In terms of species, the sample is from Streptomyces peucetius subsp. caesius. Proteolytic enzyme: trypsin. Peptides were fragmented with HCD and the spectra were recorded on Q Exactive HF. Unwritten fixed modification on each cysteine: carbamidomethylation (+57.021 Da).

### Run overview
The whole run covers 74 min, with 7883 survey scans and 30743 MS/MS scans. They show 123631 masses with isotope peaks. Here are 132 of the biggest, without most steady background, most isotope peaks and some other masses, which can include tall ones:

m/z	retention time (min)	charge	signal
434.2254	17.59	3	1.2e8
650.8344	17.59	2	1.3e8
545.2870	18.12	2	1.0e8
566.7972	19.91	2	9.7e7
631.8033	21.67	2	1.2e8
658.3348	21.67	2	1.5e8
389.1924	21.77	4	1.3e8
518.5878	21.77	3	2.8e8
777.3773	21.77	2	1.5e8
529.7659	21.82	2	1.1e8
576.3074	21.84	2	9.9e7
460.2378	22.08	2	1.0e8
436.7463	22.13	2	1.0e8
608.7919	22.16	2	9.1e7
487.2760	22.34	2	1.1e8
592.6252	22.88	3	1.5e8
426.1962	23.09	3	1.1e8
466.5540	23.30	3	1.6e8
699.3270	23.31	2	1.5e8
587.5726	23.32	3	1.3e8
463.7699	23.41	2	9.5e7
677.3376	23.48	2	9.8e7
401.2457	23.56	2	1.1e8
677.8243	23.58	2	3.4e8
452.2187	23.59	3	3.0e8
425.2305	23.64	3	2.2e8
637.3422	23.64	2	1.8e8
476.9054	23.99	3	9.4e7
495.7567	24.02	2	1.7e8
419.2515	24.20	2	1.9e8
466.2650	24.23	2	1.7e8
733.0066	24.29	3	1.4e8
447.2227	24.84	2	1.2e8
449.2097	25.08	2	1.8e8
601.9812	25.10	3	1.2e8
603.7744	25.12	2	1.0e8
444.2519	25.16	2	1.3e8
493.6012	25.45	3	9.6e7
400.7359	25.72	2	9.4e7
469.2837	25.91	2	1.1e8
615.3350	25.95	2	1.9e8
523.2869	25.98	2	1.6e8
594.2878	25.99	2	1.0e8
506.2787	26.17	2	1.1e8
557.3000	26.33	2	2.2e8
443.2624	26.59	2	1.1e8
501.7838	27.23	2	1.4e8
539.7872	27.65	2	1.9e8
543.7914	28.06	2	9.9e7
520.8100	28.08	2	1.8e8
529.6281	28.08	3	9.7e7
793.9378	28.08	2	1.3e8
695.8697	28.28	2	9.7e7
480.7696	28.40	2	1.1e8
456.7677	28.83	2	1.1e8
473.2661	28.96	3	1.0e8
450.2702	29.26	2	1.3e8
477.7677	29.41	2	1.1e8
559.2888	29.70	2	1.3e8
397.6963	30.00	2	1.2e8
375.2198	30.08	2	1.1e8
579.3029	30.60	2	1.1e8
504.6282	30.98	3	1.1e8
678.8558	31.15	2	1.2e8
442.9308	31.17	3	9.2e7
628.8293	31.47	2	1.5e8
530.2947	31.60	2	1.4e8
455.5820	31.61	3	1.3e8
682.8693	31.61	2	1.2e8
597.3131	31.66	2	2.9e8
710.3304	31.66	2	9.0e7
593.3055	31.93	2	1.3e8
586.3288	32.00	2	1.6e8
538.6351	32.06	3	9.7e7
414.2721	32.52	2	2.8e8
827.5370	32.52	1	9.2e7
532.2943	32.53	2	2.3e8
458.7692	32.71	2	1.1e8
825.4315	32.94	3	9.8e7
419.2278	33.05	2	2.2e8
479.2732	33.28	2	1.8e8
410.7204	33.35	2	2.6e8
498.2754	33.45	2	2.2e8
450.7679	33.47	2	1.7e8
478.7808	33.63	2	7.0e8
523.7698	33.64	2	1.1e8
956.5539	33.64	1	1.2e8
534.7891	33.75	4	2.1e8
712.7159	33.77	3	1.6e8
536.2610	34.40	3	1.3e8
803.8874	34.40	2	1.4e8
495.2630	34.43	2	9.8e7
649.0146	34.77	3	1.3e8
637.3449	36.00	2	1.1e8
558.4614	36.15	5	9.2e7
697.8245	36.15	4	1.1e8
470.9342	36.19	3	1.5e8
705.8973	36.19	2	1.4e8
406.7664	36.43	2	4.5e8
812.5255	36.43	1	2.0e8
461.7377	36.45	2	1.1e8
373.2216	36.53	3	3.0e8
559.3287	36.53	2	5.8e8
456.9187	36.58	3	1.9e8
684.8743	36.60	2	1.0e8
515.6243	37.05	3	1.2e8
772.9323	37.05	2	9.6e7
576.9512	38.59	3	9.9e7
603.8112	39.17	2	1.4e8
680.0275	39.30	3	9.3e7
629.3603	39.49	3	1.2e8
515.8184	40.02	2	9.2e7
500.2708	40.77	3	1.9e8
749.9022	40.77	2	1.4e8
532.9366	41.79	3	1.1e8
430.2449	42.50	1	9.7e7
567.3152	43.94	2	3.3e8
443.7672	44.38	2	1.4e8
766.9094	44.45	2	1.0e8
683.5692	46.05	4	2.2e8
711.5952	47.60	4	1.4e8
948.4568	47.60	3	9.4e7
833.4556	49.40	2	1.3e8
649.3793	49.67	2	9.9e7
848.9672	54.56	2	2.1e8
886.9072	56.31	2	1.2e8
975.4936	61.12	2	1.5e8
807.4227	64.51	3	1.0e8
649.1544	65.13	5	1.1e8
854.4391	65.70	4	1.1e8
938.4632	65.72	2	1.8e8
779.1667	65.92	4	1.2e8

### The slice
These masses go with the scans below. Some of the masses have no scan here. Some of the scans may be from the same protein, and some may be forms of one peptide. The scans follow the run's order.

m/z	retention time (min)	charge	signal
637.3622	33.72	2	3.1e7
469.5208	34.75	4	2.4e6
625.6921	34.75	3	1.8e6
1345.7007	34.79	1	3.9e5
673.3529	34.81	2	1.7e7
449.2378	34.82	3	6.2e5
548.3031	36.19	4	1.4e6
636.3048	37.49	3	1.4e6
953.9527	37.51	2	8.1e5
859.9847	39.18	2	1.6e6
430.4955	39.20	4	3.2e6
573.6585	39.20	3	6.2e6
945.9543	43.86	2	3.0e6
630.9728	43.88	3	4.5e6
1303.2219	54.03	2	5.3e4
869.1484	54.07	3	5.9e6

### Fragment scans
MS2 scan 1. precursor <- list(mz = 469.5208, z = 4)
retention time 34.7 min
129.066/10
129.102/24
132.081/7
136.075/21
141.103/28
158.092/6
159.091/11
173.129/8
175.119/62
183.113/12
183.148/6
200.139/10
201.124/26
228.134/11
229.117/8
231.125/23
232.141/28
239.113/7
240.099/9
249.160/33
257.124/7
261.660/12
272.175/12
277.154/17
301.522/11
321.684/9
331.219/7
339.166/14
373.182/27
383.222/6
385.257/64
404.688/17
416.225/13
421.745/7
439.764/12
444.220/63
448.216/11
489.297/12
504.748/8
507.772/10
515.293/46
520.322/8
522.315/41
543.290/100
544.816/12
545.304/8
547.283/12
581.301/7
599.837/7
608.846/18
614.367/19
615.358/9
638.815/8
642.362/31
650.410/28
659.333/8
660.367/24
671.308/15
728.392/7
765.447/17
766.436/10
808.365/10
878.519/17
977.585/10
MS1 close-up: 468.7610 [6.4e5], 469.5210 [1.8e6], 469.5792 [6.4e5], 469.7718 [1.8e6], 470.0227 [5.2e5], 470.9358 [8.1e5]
Proposed peptide: RSEAVVQQVLDKHPIR - 99%
From: 3-hydroxybutyryl-CoA dehydrogenase (OGH68_06625, A0ABY6I5A2)
Assigned peaks: {"158.092": "y1-NH3", "175.119": "y1", "200.139": "internal VQ-CO", "201.124": "internal LD-CO", "228.134": "internal VQ", "229.117": "internal LD", "257.124": "internal QQ", "261.660": "y4++", "321.684": "b6++", "373.182": "b3", "383.222": "y6++", "385.257": "y3", "416.225": "a4", "439.764": "y7++", "444.220": "b4", "489.297": "y8++", "515.293": "a5", "522.315": "y4", "543.290": "b5", "544.816": "y9-NH3++", "608.846": "y10-NH3++", "642.362": "b6", "650.410": "y5", "765.447": "y6", "878.519": "y7", "977.585": "y8"}

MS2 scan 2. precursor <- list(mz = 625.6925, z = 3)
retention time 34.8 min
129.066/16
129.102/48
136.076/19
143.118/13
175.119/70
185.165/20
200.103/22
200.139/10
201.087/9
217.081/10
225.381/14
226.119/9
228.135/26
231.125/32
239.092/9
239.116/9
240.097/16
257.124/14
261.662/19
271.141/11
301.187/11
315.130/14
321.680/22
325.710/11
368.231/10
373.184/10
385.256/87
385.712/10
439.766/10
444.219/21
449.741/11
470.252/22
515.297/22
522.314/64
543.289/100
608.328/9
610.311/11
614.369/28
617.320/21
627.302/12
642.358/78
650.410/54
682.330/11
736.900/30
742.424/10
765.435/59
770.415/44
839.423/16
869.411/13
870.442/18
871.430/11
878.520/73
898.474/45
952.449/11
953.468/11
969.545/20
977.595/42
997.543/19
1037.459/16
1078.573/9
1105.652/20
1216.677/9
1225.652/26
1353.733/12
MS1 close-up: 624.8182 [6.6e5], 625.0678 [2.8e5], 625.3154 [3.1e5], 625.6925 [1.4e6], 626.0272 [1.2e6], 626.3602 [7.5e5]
Same neutral mass as scan 1, in a different charge state and at about the same time. Recurring here: scan 1's y3, y4, y4++, y5, y6, y7, y7++ and y8.
Proposed peptide: RSEAVVQQVLDKHPIR - 99%
From: 3-hydroxybutyryl-CoA dehydrogenase (OGH68_06625, A0ABY6I5A2)
Assigned peaks: {"175.119": "y1", "200.139": "internal VQ-CO", "201.087": "internal EA", "217.081": "internal SE", "228.135": "internal VQ", "257.124": "internal QQ", "261.662": "y4++", "321.680": "b6++", "325.710": "y5++", "368.231": "y3-NH3", "373.184": "b3", "385.256": "y3", "385.712": "b7++", "439.766": "y7++", "444.219": "b4", "449.741": "b8++", "515.297": "a5", "522.314": "y4", "543.289": "b5", "642.358": "b6", "650.410": "y5", "736.900": "b13-H2O++", "742.424": "a7", "765.435": "y6", "770.415": "b7", "878.520": "y7", "898.474": "b8", "969.545": "a9", "977.595": "y8", "997.543": "b9", "1105.652": "y9", "1216.677": "y10-NH3", "1225.652": "b11"}

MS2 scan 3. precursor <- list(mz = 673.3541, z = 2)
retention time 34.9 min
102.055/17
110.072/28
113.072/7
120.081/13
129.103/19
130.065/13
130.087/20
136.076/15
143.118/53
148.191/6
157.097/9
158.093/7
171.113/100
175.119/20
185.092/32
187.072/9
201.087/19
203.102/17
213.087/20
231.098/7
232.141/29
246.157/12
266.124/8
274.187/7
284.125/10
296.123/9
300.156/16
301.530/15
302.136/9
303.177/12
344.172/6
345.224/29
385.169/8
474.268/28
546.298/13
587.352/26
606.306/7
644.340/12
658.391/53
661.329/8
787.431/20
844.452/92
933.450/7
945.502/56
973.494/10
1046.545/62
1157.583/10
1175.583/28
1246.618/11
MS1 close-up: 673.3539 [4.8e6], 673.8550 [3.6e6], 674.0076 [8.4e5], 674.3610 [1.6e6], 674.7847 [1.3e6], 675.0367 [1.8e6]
Proposed peptide: VAETTGEALEIGR - 99%
From: 3-hydroxybutyryl-CoA dehydrogenase (OGH68_06625, A0ABY6I5A2)
Assigned peaks: {"102.055": "imm(E)", "143.118": "a2", "158.093": "y1-NH3", "171.113": "b2", "175.119": "y1", "185.092": "internal TT-H2O", "187.072": "internal GE", "201.087": "internal AE", "203.102": "internal TT", "213.087": "internal ET-H2O", "231.098": "internal ET", "232.141": "y2", "284.125": "internal AET-H2O", "300.156": "b3", "302.136": "internal AET", "345.224": "y3", "474.268": "y4", "587.352": "y5", "658.391": "y6", "787.431": "y7", "844.452": "y8", "945.502": "y9", "1046.545": "y10", "1157.583": "y11-H2O", "1175.583": "y11", "1246.618": "y12"}

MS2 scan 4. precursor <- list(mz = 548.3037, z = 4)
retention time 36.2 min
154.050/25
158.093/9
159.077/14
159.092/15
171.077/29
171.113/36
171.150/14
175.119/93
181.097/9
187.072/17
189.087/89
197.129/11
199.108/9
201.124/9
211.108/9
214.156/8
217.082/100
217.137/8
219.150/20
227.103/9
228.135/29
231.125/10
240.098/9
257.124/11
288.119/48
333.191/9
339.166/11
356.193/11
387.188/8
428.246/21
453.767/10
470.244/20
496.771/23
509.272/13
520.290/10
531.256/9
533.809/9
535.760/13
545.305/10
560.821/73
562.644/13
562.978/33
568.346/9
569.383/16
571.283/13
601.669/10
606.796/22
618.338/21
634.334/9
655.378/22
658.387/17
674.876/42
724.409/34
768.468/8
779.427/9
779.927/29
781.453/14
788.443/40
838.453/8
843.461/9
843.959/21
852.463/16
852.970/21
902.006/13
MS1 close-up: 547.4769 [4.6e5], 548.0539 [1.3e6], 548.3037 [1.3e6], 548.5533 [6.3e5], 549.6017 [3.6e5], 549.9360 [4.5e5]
Proposed peptide: SEAVVQQVLDKHPIRAQDR selected as M+1 - 99%
From: 3-hydroxybutyryl-CoA dehydrogenase (OGH68_06625, A0ABY6I5A2)
Assigned peaks: {"158.093": "y1-NH3", "171.113": "internal AV", "175.119": "y1", "189.087": "a2", "217.082": "b2", "228.135": "internal VQ", "257.124": "internal QQ", "288.119": "b3", "356.193": "internal VQQ", "387.188": "b4", "428.246": "y7++", "496.771": "y8++", "560.821": "y9++", "601.669": "y15+++", "618.338": "y10++", "674.876": "y11++", "724.409": "y12++", "779.427": "y13-H2O++", "779.927": "y13-NH3++", "788.443": "y13++", "838.453": "y7-NH3", "843.461": "y14-H2O++", "843.959": "y14-NH3++", "852.463": "y14++", "852.970": "y14++ isotope", "902.006": "y15++"}

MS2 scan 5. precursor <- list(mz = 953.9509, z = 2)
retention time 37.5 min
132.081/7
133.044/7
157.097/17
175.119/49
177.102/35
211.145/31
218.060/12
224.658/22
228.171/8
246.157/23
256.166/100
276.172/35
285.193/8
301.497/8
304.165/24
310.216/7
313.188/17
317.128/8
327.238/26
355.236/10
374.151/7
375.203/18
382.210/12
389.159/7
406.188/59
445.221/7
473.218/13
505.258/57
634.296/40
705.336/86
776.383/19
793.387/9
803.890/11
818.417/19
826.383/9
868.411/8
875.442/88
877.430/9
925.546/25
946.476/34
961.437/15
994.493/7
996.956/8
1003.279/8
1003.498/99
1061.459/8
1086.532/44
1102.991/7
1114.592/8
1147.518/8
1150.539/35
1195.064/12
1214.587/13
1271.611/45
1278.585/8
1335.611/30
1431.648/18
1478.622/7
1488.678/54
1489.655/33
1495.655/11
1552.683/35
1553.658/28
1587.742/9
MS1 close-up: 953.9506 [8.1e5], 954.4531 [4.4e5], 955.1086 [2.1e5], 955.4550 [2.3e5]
Proposed peptide: VGVVGCGQM(+15.99)GAGIAEVCAR - 99%
From: 3-hydroxybutyryl-CoA dehydrogenase (OGH68_06625, A0ABY6I5A2)
Assigned peaks: {"133.044": "imm(C(cam))", "157.097": "b2", "175.119": "y1", "218.060": "internal GC", "228.171": "a3", "246.157": "y2", "256.166": "b3", "313.188": "internal GVVG", "317.128": "internal VGC", "327.238": "a4", "355.236": "b4", "374.151": "internal VGCG", "389.159": "y3-NH3", "406.188": "y3", "505.258": "y4", "634.296": "y5", "705.336": "y6", "818.417": "y7", "826.383": "y16++", "875.442": "y8", "946.476": "y9", "961.437": "b10", "1003.498": "y10", "1086.532": "y11-CH4SO", "1150.539": "y11", "1271.611": "y13-CH4SO", "1278.585": "y12", "1335.611": "y13", "1431.648": "y14-CH4SO", "1478.622": "y14-NH3", "1488.678": "y15-CH4SO", "1495.655": "y14", "1552.683": "y15", "1587.742": "y16-CH4SO"}

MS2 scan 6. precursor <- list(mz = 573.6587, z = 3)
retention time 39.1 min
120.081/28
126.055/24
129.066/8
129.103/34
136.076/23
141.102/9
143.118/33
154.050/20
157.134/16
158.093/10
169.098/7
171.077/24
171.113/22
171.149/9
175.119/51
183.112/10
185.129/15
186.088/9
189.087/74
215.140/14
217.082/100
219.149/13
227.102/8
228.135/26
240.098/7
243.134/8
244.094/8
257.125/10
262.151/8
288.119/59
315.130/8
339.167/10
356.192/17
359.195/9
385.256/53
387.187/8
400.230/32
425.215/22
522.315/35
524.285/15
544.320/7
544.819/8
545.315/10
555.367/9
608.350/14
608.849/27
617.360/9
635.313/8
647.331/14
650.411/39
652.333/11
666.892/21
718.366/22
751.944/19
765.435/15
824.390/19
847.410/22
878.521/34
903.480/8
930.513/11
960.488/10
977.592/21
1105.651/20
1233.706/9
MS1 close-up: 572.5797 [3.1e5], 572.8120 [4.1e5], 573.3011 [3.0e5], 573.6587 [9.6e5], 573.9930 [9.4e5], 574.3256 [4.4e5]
Against scan 1, the neutral mass is about 156.10 Da lighter. Shared peaks include that scan's y1, y3, y4, y5, y6, y7 and y8. Moved by the same mass: scan 1's b3 to 217.082 (b2 here), b4 to 288.119 (b3 here), b5 to 387.187 (b4 here).
Proposed peptide: SEAVVQQVLDKHPIR - 99%
From: 3-hydroxybutyryl-CoA dehydrogenase (OGH68_06625, A0ABY6I5A2)
Assigned peaks: {"143.118": "internal AV-CO", "158.093": "y1-NH3", "171.113": "internal AV", "175.119": "y1", "189.087": "a2", "217.082": "b2", "228.135": "internal VQ", "257.125": "internal QQ", "288.119": "b3", "356.192": "internal VQQ", "359.195": "a4", "385.256": "y3", "387.187": "b4", "522.315": "y4", "544.320": "y9-H2O++", "544.819": "y9-NH3++", "608.350": "y10-H2O++", "608.849": "y10-NH3++", "617.360": "y10++", "650.411": "y5", "666.892": "y11++", "751.944": "y13++", "765.435": "y6", "878.521": "y7", "977.592": "y8", "1105.651": "y9", "1233.706": "y10"}
Probably mixed in: ALIEAGMNVAR, charge 2, m/z 572.81; its peaks: b2 185.129, y6 647.331, y7 718.366, y8 847.410, y9 960.488

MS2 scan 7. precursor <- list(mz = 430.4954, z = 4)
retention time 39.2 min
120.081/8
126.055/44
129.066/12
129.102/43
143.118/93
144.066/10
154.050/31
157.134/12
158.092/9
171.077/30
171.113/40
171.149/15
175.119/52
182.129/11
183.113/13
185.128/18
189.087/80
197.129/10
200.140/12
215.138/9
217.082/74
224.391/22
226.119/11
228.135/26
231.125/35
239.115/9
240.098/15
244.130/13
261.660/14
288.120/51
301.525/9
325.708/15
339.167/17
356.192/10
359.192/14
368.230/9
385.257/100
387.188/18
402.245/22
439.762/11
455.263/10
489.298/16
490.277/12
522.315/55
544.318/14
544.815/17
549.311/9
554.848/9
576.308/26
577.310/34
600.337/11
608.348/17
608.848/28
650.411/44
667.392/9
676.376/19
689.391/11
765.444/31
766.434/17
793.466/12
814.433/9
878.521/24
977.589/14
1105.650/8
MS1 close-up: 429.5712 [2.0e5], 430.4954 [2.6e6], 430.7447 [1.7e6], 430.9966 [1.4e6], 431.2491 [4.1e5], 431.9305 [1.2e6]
The same neutral mass as scan 6, in a different charge state and at about the same time. Shared peaks include scan 6's y1, y3, y4, y5, y6, y7, y8 and y9.
Proposed peptide: SEAVVQQVLDKHPIR - 99%
From: 3-hydroxybutyryl-CoA dehydrogenase (OGH68_06625, A0ABY6I5A2)
Assigned peaks: {"143.118": "internal AV-CO", "158.092": "y1-NH3", "171.113": "internal AV", "175.119": "y1", "189.087": "a2", "200.140": "internal VQ-CO", "217.082": "b2", "228.135": "internal VQ", "244.130": "internal DK", "261.660": "y4++", "288.120": "b3", "325.708": "y5++", "356.192": "internal VQQ", "359.192": "a4", "368.230": "y3-NH3", "385.257": "y3", "387.188": "b4", "439.762": "y7++", "455.263": "internal VVQQ", "489.298": "y8++", "522.315": "y4", "544.318": "y9-H2O++", "544.815": "y9-NH3++", "608.348": "y10-H2O++", "608.848": "y10-NH3++", "650.411": "y5", "765.444": "y6", "878.521": "y7", "977.589": "y8", "1105.650": "y9"}

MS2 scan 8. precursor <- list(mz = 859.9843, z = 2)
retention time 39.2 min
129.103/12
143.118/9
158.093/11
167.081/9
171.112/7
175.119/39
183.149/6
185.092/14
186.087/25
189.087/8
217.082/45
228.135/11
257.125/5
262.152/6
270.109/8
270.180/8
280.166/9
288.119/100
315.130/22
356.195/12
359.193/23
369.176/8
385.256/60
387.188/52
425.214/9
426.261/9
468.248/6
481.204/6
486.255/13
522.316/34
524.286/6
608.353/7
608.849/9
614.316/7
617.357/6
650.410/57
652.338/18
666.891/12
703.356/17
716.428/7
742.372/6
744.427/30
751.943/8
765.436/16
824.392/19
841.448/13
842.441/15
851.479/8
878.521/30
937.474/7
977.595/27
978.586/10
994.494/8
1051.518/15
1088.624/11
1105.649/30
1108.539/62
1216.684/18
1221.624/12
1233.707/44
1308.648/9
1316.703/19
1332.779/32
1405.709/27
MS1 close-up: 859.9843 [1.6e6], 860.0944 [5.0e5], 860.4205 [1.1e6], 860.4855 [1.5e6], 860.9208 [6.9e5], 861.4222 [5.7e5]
The same neutral mass as scan 6, at another charge and at about the same time. Recurring here: scan 6's y6, y7, y8, y9, y10, y10++, y11++ and y13++.
Proposed peptide: SEAVVQQVLDKHPIR - 99%
From: 3-hydroxybutyryl-CoA dehydrogenase (OGH68_06625, A0ABY6I5A2)
Assigned peaks: {"143.118": "internal AV-CO", "158.093": "y1-NH3", "171.112": "internal AV", "175.119": "y1", "189.087": "a2", "217.082": "b2", "228.135": "internal VQ", "257.125": "internal QQ", "270.109": "b3-H2O", "270.180": "internal AVV", "288.119": "b3", "356.195": "internal VQQ", "359.193": "a4", "369.176": "b4-H2O", "385.256": "y3", "387.188": "b4", "468.248": "b5-H2O", "486.255": "b5", "522.316": "y4", "608.353": "y10-H2O++", "608.849": "y10-NH3++", "614.316": "b6", "617.357": "y10++", "650.410": "y5", "666.891": "y11++", "716.428": "y12++", "742.372": "b7", "751.943": "y13++", "765.436": "y6", "841.448": "b8", "878.521": "y7", "977.595": "y8", "1088.624": "y9-NH3", "1105.649": "y9", "1216.684": "y10-NH3", "1233.707": "y10", "1316.703": "b12-H2O", "1332.779": "y11"}

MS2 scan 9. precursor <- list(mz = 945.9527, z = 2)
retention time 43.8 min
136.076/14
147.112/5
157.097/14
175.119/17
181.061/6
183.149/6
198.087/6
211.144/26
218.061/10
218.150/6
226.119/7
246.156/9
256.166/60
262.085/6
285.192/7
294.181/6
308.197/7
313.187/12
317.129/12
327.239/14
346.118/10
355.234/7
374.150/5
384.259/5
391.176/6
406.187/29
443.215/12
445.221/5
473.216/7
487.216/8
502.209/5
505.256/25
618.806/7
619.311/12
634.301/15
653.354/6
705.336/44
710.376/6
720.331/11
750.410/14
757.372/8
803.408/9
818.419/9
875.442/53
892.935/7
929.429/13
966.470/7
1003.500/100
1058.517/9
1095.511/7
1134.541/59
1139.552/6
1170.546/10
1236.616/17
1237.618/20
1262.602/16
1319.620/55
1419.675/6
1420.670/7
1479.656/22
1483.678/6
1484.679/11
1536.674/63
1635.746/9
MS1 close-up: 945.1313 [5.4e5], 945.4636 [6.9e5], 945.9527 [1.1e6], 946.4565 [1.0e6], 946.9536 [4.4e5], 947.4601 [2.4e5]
Relative to scan 5, this peptide measures about 16.00 Da lighter. Shared peaks include that scan's y2, y3, y4, y5, y6, y7, y8 and y10. Shifted by that mass: that scan's y11 to 1134.541, y12 to 1262.602, y13 to 1319.620, y14 to 1479.656, y15 to 1536.674.
Proposed peptide: VGVVGCGQMGAGIAEVCAR - 99%
From: 3-hydroxybutyryl-CoA dehydrogenase (OGH68_06625, A0ABY6I5A2)
Assigned peaks: {"157.097": "b2", "175.119": "y1", "218.061": "internal GC", "246.156": "y2", "256.166": "b3", "313.187": "internal GVVG", "317.129": "internal VGC", "327.239": "a4", "346.118": "internal CGQ", "355.234": "b4", "374.150": "internal VGCG", "406.187": "y3", "505.256": "y4", "634.301": "y5", "705.336": "y6", "757.372": "b8", "818.419": "y7", "875.442": "y8", "1003.500": "y10", "1134.541": "y11", "1262.602": "y12", "1319.620": "y13", "1479.656": "y14", "1536.674": "y15", "1635.746": "y16"}

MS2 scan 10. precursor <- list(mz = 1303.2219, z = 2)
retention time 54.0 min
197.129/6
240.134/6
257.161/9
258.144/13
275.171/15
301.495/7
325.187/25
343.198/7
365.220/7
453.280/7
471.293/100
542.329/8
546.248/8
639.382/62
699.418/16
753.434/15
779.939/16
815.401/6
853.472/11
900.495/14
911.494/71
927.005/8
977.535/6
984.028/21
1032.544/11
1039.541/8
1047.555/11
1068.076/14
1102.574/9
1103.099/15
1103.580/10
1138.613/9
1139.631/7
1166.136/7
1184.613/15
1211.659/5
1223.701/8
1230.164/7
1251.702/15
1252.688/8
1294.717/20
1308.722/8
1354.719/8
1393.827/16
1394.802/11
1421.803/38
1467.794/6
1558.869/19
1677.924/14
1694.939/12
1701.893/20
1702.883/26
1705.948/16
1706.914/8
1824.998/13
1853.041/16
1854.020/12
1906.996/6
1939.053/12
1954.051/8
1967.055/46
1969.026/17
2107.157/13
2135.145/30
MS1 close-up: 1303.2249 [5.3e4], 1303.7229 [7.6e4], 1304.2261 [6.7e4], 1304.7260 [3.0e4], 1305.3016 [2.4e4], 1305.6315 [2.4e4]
Proposed peptide: LAVATSRPDQVIGIHFFNPAPVQK - 99%
From: 3-hydroxybutyryl-CoA dehydrogenase (OGH68_06625, A0ABY6I5A2)
Assigned peaks: {"197.129": "internal PV", "257.161": "y2-H2O", "258.144": "y2-NH3", "275.171": "y2", "325.187": "internal PVQ", "343.198": "internal AVAT", "365.220": "internal PAPV", "453.280": "y4-H2O", "471.293": "y4", "542.329": "y5", "546.248": "internal HFFN", "639.382": "y6", "699.418": "b7", "753.434": "y7", "779.939": "b15++", "853.472": "b16++", "900.495": "y8", "911.494": "b9", "927.005": "b17++", "984.028": "b18++", "1032.544": "b19++", "1039.541": "b10", "1047.555": "y9", "1068.076": "b20++", "1138.613": "b11", "1166.136": "b22++", "1184.613": "y10", "1230.164": "b23++", "1251.702": "b12", "1294.717": "p-NH3++", "1308.722": "b13", "1354.719": "y12", "1421.803": "b14", "1467.794": "y13", "1558.869": "b15", "1677.924": "y15-NH3", "1694.939": "y15", "1705.948": "b16", "1906.996": "y17", "1939.053": "a18", "1967.055": "b18", "2107.157": "a20", "2135.145": "b20"}

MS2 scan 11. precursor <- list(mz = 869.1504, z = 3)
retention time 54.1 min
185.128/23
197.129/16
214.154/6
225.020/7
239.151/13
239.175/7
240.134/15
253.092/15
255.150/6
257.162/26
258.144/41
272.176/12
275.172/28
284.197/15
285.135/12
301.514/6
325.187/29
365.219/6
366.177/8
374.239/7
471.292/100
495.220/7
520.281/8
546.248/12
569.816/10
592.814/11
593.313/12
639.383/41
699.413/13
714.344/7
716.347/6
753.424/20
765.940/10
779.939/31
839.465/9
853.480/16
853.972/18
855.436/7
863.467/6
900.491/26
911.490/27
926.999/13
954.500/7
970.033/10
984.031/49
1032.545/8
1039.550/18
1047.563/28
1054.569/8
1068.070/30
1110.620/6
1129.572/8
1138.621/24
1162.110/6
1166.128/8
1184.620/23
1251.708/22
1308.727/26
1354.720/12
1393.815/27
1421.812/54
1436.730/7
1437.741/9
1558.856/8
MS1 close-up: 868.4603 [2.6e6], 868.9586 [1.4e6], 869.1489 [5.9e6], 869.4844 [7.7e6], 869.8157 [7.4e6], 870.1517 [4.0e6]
Same neutral mass as scan 10, at another charge and at about the same time. Recurring here: that scan's y2, y4, y6, y7, y8, y9, y10 and y12.
Proposed peptide: LAVATSRPDQVIGIHFFNPAPVQK - 99%
From: 3-hydroxybutyryl-CoA dehydrogenase (OGH68_06625, A0ABY6I5A2)
Assigned peaks: {"185.128": "b2", "197.129": "internal PV", "257.162": "y2-H2O", "258.144": "y2-NH3", "275.172": "y2", "284.197": "b3", "285.135": "internal HF", "325.187": "internal PVQ", "365.219": "internal PAPV", "374.239": "y3", "471.292": "y4", "520.281": "b10++", "546.248": "internal HFFN", "569.816": "b11++", "592.814": "y10++", "593.313": "y10++ isotope", "639.383": "y6", "699.413": "b7", "753.424": "y7", "779.939": "b15++", "839.465": "y15-NH3++", "853.480": "b16++", "863.467": "p-NH3+++", "900.491": "y8", "911.490": "b9", "926.999": "b17++", "984.031": "b18++", "1032.545": "b19++", "1039.550": "b10", "1047.563": "y9", "1068.070": "b20++", "1110.620": "a11", "1138.621": "b11", "1166.128": "b22++", "1184.620": "y10", "1251.708": "b12", "1308.727": "b13", "1354.720": "y12", "1393.815": "a14", "1421.812": "b14", "1558.856": "b15"}

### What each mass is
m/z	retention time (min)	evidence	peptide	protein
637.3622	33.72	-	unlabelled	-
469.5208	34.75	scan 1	RSEAVVQQVLDKHPIR	3-hydroxybutyryl-CoA dehydrogenase (A0ABY6I5A2)
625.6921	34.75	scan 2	RSEAVVQQVLDKHPIR	3-hydroxybutyryl-CoA dehydrogenase (A0ABY6I5A2)
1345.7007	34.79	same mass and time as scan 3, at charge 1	VAETTGEALEIGR	3-hydroxybutyryl-CoA dehydrogenase (A0ABY6I5A2)
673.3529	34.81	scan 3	VAETTGEALEIGR	3-hydroxybutyryl-CoA dehydrogenase (A0ABY6I5A2)
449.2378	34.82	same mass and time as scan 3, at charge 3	VAETTGEALEIGR	3-hydroxybutyryl-CoA dehydrogenase (A0ABY6I5A2)
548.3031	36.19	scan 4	SEAVVQQVLDKHPIRAQDR selected as M+1	3-hydroxybutyryl-CoA dehydrogenase (A0ABY6I5A2)
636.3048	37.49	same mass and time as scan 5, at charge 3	VGVVGCGQM(+15.99)GAGIAEVCAR	3-hydroxybutyryl-CoA dehydrogenase (A0ABY6I5A2)
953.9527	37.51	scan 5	VGVVGCGQM(+15.99)GAGIAEVCAR	3-hydroxybutyryl-CoA dehydrogenase (A0ABY6I5A2)
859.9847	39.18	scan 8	SEAVVQQVLDKHPIR	3-hydroxybutyryl-CoA dehydrogenase (A0ABY6I5A2)
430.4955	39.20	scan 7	SEAVVQQVLDKHPIR	3-hydroxybutyryl-CoA dehydrogenase (A0ABY6I5A2)
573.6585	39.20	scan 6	SEAVVQQVLDKHPIR	3-hydroxybutyryl-CoA dehydrogenase (A0ABY6I5A2)
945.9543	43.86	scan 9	VGVVGCGQMGAGIAEVCAR	3-hydroxybutyryl-CoA dehydrogenase (A0ABY6I5A2)
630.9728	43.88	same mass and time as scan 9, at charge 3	VGVVGCGQMGAGIAEVCAR	3-hydroxybutyryl-CoA dehydrogenase (A0ABY6I5A2)
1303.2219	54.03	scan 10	LAVATSRPDQVIGIHFFNPAPVQK	3-hydroxybutyryl-CoA dehydrogenase (A0ABY6I5A2)
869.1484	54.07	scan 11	LAVATSRPDQVIGIHFFNPAPVQK	3-hydroxybutyryl-CoA dehydrogenase (A0ABY6I5A2)

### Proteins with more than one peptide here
- Scans 1, 2, 3, 4, 5, 6, 7, 8, 9, 10 and 11: 6 peptides of 3-hydroxybutyryl-CoA dehydrogenase (OGH68_06625, A0ABY6I5A2). These scans cover residues 7-25, 32-44, 128-151 and 168-187 of its 286 residues.